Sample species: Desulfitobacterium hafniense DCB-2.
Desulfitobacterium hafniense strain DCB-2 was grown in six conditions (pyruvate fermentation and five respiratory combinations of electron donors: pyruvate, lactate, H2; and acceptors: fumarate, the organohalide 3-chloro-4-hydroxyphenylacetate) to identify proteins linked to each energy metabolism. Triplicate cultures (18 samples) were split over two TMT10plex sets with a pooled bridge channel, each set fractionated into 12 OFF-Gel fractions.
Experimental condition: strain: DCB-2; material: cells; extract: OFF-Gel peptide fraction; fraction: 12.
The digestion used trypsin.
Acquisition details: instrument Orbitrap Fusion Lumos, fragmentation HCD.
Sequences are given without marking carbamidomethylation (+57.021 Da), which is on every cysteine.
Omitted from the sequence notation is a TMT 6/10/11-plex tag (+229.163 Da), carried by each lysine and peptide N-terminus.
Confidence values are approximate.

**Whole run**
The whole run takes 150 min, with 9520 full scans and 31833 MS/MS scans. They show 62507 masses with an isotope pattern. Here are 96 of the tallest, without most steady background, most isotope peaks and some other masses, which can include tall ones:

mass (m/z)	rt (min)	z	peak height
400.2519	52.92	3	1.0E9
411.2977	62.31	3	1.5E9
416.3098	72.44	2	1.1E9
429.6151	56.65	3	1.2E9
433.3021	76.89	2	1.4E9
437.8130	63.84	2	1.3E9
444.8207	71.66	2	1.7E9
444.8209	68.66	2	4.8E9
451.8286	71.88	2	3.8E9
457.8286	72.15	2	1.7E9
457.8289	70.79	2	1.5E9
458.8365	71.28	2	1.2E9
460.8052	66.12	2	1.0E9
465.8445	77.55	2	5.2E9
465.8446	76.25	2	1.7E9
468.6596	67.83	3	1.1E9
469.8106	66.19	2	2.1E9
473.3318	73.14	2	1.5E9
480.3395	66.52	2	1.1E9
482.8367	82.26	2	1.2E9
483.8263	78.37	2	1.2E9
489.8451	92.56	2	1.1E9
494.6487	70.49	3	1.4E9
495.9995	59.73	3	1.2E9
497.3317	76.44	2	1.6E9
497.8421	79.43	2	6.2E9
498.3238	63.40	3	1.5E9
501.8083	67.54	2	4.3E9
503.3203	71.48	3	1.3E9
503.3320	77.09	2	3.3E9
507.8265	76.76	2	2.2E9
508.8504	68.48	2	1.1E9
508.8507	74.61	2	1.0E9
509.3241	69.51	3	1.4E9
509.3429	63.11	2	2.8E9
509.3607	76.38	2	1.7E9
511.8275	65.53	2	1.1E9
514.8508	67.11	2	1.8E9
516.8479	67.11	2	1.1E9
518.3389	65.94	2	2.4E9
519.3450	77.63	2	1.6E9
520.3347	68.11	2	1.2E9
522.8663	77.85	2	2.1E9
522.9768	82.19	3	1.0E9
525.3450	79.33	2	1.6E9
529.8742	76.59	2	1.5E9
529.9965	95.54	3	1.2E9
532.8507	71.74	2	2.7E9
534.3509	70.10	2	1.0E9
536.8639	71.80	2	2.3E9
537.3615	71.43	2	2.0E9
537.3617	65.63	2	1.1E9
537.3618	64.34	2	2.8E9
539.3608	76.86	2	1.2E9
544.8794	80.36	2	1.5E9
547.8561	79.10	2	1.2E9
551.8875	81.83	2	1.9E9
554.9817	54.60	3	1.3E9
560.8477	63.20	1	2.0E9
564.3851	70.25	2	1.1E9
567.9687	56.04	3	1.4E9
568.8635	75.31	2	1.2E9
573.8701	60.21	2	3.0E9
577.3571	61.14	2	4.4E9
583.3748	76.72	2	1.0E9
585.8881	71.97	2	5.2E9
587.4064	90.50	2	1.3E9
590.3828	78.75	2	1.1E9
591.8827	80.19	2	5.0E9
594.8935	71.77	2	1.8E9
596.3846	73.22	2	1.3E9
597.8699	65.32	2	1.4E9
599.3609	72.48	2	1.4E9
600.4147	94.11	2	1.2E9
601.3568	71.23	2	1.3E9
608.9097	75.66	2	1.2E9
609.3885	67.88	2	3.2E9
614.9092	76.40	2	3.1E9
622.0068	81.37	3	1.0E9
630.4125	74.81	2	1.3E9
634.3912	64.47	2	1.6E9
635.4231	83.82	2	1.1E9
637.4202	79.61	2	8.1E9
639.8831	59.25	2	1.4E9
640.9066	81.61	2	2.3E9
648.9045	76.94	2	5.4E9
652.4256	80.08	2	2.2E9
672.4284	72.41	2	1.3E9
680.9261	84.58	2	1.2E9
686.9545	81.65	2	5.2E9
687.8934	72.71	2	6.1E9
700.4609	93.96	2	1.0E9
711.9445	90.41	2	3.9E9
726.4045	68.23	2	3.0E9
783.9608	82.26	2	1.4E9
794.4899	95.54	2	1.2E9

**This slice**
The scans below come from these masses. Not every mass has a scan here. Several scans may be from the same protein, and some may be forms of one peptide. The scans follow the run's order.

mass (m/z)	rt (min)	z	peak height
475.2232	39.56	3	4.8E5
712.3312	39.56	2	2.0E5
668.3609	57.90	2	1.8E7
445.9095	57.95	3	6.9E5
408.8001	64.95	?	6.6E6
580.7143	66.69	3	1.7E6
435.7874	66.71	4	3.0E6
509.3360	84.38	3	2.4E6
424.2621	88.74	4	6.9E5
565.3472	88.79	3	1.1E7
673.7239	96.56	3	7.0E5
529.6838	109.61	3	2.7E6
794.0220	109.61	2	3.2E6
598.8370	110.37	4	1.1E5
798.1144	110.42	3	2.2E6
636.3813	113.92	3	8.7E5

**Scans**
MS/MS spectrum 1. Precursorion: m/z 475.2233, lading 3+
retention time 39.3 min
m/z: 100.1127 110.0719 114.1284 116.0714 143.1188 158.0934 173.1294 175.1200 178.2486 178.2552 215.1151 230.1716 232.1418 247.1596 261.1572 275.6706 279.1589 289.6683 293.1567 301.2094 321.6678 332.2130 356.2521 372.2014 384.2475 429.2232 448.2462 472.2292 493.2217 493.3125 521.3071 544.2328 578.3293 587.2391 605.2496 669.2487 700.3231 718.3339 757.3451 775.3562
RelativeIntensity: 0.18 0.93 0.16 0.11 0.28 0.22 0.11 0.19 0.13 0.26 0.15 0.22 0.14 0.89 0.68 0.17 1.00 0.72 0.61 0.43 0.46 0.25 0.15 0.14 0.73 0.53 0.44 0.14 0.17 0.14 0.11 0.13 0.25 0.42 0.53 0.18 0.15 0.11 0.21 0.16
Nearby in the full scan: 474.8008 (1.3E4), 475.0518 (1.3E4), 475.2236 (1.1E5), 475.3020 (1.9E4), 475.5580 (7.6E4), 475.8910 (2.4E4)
Assignments: y_1 (175.1200), y_2 (232.1418), y_6 (669.2487), b_1 (301.2094), b_2 (448.2462), b_3++ (293.1567), b_4++ (321.6678), y_1-NH3 (158.0934), y_2-NH3 (215.1151), b_2-CH4SO (384.2475), b_3-CH4SO (521.3071), b_4-CH4SO (578.3293), imm(H) (110.0719), cleaved tag (230.1716)
Likeliest peptide: AM(ox)HGLCGGM(diox)GR, 85%; alternatively something unlisted, 15%
Protein: C_GCAxxG_C_C family protein (Dhaf_3143, B8G0A5)

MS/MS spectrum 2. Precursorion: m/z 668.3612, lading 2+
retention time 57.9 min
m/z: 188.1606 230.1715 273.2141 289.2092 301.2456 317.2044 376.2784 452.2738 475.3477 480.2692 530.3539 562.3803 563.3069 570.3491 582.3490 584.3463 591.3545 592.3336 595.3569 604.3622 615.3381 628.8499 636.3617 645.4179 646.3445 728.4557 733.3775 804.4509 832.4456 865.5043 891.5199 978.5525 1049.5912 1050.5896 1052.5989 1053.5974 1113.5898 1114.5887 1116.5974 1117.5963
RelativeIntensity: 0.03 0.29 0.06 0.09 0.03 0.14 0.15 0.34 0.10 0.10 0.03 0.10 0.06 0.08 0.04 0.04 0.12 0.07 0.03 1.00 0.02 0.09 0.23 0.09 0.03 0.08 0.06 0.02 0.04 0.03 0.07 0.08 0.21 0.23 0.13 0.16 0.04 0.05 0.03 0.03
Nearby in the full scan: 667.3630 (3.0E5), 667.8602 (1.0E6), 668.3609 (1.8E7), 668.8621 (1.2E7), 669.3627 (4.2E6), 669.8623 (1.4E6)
Assignments: y_1 (376.2784), y_2 (475.3477), y_3 (562.3803), b_1 (317.2044), b_2 (480.2692), y_4-CH4SO (645.4179), b_3-CH4SO (563.3069), a_1 (289.2092), a_2 (452.2738), p-CH4SO++ (636.3617), cleaved tag (230.1715)
Likeliest peptide: SYM(ox)M(ox)SVK, 99%
Protein: Nucleotide-binding protein Dhaf_4722 (Dhaf_4722, B8FYW5)

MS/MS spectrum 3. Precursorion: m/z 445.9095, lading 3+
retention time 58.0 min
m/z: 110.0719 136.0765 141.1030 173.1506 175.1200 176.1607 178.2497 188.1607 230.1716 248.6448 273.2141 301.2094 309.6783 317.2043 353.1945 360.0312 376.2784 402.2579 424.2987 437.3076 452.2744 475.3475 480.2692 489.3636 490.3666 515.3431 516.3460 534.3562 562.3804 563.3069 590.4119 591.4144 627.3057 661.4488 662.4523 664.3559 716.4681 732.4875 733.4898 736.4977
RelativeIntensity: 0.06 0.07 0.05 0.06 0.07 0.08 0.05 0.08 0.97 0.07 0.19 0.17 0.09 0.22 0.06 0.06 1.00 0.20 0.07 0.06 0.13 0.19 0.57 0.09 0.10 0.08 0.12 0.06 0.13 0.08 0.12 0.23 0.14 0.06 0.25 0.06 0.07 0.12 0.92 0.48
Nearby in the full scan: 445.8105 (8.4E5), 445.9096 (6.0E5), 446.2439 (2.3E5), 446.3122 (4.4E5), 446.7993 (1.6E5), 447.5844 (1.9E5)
The same neutral mass as scan 2, at another charge and at about the same time. Recurring here: scan 2's b_1, b_2, y_1, y_2 and y_3.
Assignments: y_1 (376.2784), y_2 (475.3475), y_3 (562.3804), b_1 (317.2043), b_2 (480.2692), b_3 (627.3057), b_3-CH4SO (563.3069), a_2 (452.2744), imm(Y) (136.0765), cleaved tag (230.1716)
Likeliest peptide: SYM(ox)M(ox)SVK, 99%
Protein: Nucleotide-binding protein Dhaf_4722 (Dhaf_4722, B8FYW5)

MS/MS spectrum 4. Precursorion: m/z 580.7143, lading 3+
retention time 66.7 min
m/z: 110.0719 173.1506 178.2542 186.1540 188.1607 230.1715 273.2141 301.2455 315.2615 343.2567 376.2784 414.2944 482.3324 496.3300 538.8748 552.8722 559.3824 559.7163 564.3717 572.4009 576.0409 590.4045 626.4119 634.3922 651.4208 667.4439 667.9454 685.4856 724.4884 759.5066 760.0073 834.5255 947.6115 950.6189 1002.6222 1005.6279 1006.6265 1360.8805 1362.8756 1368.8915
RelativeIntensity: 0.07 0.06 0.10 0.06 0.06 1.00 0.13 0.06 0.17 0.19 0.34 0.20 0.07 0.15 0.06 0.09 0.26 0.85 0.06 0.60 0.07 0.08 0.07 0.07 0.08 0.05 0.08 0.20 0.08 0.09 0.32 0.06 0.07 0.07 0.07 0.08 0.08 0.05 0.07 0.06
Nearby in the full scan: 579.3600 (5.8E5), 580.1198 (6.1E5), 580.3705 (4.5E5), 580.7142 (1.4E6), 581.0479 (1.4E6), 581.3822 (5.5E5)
Assignments: y_1 (376.2784), y_3 (572.4009), y_4 (685.4856), y_6++ (590.4045), b_1 (343.2567), b_2 (414.2944), b_4-CH4SO (634.3922), a_1 (315.2615), p-CH4SO+++ (559.3824), imm(H) (110.0719), cleaved tag (230.1715)
Likeliest peptide: LAM(ox)HKLPVK, 99%
Protein: Large ribosomal subunit protein uL16 (rplP, B8G1X3)

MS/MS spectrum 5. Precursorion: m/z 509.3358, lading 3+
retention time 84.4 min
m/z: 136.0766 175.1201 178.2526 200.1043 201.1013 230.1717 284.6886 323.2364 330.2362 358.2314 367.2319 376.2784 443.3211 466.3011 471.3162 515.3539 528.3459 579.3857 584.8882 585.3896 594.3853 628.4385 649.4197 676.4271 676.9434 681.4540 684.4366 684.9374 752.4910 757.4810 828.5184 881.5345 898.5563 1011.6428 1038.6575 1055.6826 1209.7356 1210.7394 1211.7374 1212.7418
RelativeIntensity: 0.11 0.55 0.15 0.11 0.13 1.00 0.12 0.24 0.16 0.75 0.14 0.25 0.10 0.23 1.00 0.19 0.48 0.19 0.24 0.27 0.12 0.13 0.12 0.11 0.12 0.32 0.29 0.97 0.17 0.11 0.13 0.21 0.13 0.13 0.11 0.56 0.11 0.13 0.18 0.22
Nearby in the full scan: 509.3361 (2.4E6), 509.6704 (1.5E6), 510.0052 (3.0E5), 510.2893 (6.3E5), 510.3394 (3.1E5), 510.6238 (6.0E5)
Assignments: y_1 (175.1201), y_3++ (323.2364), y_7 (1055.6826), y_7++ (528.3459), y_8++ (584.8882), b_1 (358.2314), b_2 (471.3162), b_4 (681.4540), b_5 (752.4910), b_6 (881.5345), y_2-NH3 (515.3539), y_3-NH3 (628.4385), y_4-NH3 (757.4810), y_5-NH3 (828.5184), y_7-NH3 (1038.6575), a_1 (330.2362), a_2 (443.3211), cleaved tag (230.1717), y_8++ isotope (585.3896)
Likeliest peptide: QLPLAELKR, 99%
Protein: indole-3-glycerol-phosphate synthase (Dhaf_4370, B8FVH3)

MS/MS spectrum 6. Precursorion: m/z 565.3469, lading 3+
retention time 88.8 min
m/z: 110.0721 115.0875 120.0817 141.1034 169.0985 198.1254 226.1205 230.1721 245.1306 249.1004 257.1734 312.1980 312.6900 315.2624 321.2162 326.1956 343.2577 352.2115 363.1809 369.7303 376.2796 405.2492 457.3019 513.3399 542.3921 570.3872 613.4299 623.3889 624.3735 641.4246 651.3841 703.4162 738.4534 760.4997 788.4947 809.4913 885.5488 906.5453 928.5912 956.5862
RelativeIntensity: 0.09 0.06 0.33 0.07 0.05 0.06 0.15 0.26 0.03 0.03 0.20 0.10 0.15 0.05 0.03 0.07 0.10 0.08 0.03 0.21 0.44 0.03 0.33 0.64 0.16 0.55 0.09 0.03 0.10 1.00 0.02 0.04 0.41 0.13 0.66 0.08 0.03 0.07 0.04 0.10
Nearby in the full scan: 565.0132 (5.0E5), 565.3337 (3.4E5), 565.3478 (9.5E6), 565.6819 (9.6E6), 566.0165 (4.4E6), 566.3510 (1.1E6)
Assignments: y_1 (376.2796), y_2 (513.3399), y_2++ (257.1734), y_4 (738.4534), y_4++ (369.7303), y_5 (809.4913), y_5++ (405.2492), y_6 (906.5453), b_1 (343.2577), b_2 (457.3019), b_3 (570.3872), b_4 (641.4246), b_5 (788.4947), b_6 (885.5488), b_7 (956.5862), y_3-H2O (623.3889), y_3-NH3 (624.3735), y_3-NH3++ (312.6900), a_1 (315.2624), a_3 (542.3921), a_4 (613.4299), a_5 (760.4997), a_7 (928.5912), internal PA-CO (141.1034), internal PA (169.0985), internal PQ-CO (198.1254), internal PQ (226.1205), internal FP (245.1306), internal PQH (363.1809), imm(H) (110.0721), imm(F) (120.0817), cleaved tag (230.1721)
Likeliest peptide: INLAFPAPQHK, 99%
Protein: Aldo/keto reductase (Dhaf_2893, B8FYJ3)

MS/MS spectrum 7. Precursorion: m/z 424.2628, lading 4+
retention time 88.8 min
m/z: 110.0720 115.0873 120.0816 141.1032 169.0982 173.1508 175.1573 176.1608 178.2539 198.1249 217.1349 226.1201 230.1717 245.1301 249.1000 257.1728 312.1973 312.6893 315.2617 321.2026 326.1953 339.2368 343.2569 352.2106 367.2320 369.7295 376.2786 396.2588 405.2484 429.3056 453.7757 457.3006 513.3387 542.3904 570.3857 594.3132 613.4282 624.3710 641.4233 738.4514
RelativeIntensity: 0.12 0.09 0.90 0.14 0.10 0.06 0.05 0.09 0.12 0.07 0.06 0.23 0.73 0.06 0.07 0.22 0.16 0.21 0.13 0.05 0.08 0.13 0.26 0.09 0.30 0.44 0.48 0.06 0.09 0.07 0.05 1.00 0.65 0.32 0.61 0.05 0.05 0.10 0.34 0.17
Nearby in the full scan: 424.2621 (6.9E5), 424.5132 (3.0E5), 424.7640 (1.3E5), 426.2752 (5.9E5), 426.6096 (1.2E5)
Same neutral mass as scan 6, at another charge and at about the same time. Recurring here: scan 6's b_3, b_4, y_1, y_2, y_2++, y_4, y_4++ and y_5++.
Assignments: y_1 (376.2786), y_2 (513.3387), y_2++ (257.1728), y_3++ (321.2026), y_4 (738.4514), y_4++ (369.7295), y_5++ (405.2484), y_6++ (453.7757), b_1 (343.2569), b_2 (457.3006), b_3 (570.3857), b_4 (641.4233), y_3-NH3 (624.3710), y_3-NH3++ (312.6893), a_1 (315.2617), a_2 (429.3056), a_3 (542.3904), a_4 (613.4282), internal PA-CO (141.1032), internal PA (169.0982), internal PQ-CO (198.1249), internal FP-CO (217.1349), internal PQ (226.1201), internal FP (245.1301), imm(H) (110.0720), imm(F) (120.0816), cleaved tag (230.1717)
Likeliest peptide: INLAFPAPQHK, 99%
Protein: Aldo/keto reductase (Dhaf_2893, B8FYJ3)

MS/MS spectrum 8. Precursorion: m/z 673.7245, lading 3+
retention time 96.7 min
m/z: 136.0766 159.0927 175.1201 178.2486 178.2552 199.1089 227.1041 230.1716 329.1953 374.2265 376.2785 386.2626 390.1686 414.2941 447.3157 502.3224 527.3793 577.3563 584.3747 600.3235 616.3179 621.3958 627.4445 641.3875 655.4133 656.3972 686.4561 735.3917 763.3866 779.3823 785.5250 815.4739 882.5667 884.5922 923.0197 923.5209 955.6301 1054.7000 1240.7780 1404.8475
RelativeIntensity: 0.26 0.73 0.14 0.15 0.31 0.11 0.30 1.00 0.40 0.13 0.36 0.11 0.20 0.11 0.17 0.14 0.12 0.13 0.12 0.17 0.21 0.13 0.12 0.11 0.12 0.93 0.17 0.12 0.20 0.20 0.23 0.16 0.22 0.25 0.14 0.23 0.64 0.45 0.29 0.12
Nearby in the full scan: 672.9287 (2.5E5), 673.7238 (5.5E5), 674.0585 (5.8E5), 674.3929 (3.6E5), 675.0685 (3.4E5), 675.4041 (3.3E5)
Assignments: y_1 (175.1201), y_3 (329.1953), y_4 (686.4561), y_5 (785.5250), y_6 (884.5922), y_7 (955.6301), y_8 (1054.7000), y_9 (1240.7780), b_2 (374.2265), b_4 (616.3179), b_5 (779.3823), b_13++ (923.0197), internal AVVK (627.4445), imm(Y) (136.0766), imm(W) (159.0927), cleaved tag (230.1716), b_13++ isotope (923.5209)
Likeliest peptide: GSP(ox)EYWVAVVKPGR, 60%; alternatively GSPEYW(ox)VAVVKPGR, 10%; alternatively something unlisted, 30%
Protein: Large ribosomal subunit protein uL16 (rplP, B8G1X3), if the peptide is right

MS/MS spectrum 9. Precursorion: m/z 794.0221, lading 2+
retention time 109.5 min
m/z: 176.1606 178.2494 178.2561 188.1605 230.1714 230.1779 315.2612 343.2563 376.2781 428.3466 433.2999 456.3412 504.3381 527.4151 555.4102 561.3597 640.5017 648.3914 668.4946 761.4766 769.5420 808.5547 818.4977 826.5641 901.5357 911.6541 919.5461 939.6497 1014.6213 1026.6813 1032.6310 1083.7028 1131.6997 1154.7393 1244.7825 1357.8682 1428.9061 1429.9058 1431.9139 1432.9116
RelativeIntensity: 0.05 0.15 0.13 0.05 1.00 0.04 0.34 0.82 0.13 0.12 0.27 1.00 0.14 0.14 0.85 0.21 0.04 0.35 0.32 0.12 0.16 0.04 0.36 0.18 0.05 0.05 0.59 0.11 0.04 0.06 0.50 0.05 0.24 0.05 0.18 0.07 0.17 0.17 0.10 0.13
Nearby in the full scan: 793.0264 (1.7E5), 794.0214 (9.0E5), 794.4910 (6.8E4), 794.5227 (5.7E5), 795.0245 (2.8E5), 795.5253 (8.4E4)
Assignments: y_1 (376.2781), y_2 (433.2999), y_3 (504.3381), y_4 (561.3597), y_5 (648.3914), y_6 (761.4766), y_7 (818.4977), y_8 (919.5461), y_9 (1032.6310), y_10 (1131.6997), y_11 (1244.7825), b_1 (343.2563), b_2 (456.3412), b_3 (555.4102), b_4 (668.4946), b_5 (769.5420), b_6 (826.5641), b_7 (939.6497), b_8 (1026.6813), b_9 (1083.7028), b_10 (1154.7393), y_8-H2O (901.5357), y_9-H2O (1014.6213), b_6-H2O (808.5547), a_1 (315.2612), a_2 (428.3466), a_3 (527.4151), a_4 (640.5017), a_7 (911.6541), cleaved tag (230.1714)
Likeliest peptide: LLVITGLSGAGK, 99%
Protein: Nucleotide-binding protein Dhaf_4722 (Dhaf_4722, B8FYW5)

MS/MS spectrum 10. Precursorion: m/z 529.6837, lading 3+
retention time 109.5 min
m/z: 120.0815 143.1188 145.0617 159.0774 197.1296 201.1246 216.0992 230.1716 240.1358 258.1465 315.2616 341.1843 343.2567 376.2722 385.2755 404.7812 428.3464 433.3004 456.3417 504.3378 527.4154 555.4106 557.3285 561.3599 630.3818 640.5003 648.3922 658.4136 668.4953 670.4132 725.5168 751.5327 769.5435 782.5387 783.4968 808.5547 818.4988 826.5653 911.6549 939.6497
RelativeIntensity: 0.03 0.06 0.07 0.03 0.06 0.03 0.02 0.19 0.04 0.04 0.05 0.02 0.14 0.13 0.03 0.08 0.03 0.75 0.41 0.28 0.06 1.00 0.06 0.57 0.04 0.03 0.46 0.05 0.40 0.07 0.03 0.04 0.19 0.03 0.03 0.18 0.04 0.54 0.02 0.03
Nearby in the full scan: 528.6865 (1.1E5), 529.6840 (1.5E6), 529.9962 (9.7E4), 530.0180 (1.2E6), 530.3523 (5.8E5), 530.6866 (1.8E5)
Same neutral mass as scan 9, in a different charge state and at about the same time. Recurring here: scan 9's b_5, b_6, b_7, y_2, y_3, y_4, y_5 and y_7.
Assignments: y_2 (433.3004), y_3 (504.3378), y_4 (561.3599), y_5 (648.3922), y_7 (818.4988), b_1 (343.2567), b_2 (456.3417), b_3 (555.4106), b_4 (668.4953), b_5 (769.5435), b_6 (826.5653), b_7 (939.6497), y_5-H2O (630.3818), b_5-H2O (751.5327), b_6-H2O (808.5547), a_1 (315.2616), a_2 (428.3464), a_3 (527.4154), a_4 (640.5003), a_7 (911.6549), internal SG (145.0617), internal TG (159.0774), internal LS (201.1246), internal SGA (216.0992), internal GLS-H2O (240.1358), internal GLS (258.1465), cleaved tag (230.1716)
Likeliest peptide: LLVITGLSGAGK, 99%
Protein: Nucleotide-binding protein Dhaf_4722 (Dhaf_4722, B8FYW5)
Likely co-fragmented peptide: NVNLIFPGQK/3 at m/z 530.00, with b_3 (557.3285), y_4 (658.4136), b_4 (670.4132), b_5 (783.4968)

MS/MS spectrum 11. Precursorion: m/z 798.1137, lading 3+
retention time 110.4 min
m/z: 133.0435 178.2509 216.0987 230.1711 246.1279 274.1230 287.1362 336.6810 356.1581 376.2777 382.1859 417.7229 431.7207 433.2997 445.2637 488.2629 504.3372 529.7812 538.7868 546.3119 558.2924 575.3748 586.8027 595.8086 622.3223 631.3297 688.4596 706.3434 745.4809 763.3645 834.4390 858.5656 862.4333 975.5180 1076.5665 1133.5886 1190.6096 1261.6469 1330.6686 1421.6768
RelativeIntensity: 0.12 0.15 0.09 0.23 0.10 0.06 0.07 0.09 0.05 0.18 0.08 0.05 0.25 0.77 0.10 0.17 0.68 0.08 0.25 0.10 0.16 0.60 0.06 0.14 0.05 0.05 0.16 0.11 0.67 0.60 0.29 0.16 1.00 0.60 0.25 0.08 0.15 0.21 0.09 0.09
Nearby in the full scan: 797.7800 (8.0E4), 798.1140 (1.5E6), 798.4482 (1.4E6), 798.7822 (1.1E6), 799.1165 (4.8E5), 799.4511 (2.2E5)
Assignments: y_1 (376.2777), y_2 (433.2997), y_3 (504.3372), y_4 (575.3748), y_5 (688.4596), y_6 (745.4809), y_7 (858.5656), b_3 (445.2637), b_4 (546.3119), b_5 (706.3434), b_6 (763.3645), b_7 (862.4333), b_8 (975.5180), b_9 (1076.5665), b_10 (1133.5886), b_11 (1190.6096), b_12 (1261.6469), b_13 (1421.6768), a_7 (834.4390), internal TGG (216.0987), internal CL-CO (246.1279), internal CL (274.1230), internal TGGA (287.1362), imm(C(cam)) (133.0435), cleaved tag (230.1711)
Likeliest peptide: SGATCGVLTGGACLIGLAAGK, 99%
Protein: C_GCAxxG_C_C family protein (Dhaf_3143, B8G0A5)

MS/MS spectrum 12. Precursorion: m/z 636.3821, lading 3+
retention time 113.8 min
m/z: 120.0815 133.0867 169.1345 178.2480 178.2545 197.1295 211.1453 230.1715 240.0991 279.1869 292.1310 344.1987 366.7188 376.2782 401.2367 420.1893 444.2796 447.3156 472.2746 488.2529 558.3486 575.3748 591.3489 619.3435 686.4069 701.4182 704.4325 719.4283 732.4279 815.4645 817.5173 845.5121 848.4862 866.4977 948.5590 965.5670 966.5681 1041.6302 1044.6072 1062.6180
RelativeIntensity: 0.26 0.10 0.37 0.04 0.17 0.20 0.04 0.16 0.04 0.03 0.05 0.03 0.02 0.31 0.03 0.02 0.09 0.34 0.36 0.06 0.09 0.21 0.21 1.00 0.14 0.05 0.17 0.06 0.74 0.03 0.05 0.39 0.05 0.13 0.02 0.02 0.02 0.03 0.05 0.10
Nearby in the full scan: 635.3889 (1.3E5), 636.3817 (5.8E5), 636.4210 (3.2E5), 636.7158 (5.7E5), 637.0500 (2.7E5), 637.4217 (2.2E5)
Assignments: nothing assigned
Likeliest peptide: unassigned

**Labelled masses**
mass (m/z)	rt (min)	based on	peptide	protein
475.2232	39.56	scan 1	AM(ox)HGLCGGM(diox)GR	C_GCAxxG_C_C family protein (B8G0A5)
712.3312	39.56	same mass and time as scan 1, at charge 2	AM(ox)HGLCGGM(diox)GR	C_GCAxxG_C_C family protein (B8G0A5)
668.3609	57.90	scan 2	SYM(ox)M(ox)SVK	Dhaf_4722
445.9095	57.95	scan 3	SYM(ox)M(ox)SVK	Dhaf_4722
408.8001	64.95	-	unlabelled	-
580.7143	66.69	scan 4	LAM(ox)HKLPVK	rplP
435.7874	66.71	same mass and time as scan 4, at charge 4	LAM(ox)HKLPVK	rplP
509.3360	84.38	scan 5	QLPLAELKR	indole-3-glycerol-phosphate synthase (B8FVH3)
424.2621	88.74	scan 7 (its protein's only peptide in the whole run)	INLAFPAPQHK	Aldo/keto reductase (B8FYJ3) (rests on one peptide)
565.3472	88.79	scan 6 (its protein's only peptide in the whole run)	INLAFPAPQHK	Aldo/keto reductase (B8FYJ3) (rests on one peptide)
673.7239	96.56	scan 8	GSP(ox)EYWVAVVKPGR (uncertain)	rplP, if the peptide is right
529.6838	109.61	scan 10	LLVITGLSGAGK	Dhaf_4722
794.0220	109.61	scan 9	LLVITGLSGAGK	Dhaf_4722
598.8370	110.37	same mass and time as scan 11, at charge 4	SGATCGVLTGGACLIGLAAGK	C_GCAxxG_C_C family protein (B8G0A5)
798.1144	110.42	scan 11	SGATCGVLTGGACLIGLAAGK	C_GCAxxG_C_C family protein (B8G0A5)
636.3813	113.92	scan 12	unlabelled	-

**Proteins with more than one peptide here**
- Scans 1 and 11: 2 peptides of C_GCAxxG_C_C family protein (Dhaf_3143, B8G0A5). These scans cover residues 40-71 of its 149 residues.
- Scans 2, 3, 9 and 10: 2 peptides of Nucleotide-binding protein Dhaf_4722 (Dhaf_4722, B8FYW5). These scans cover residues 8-19 and 277-283 of its 297 residues.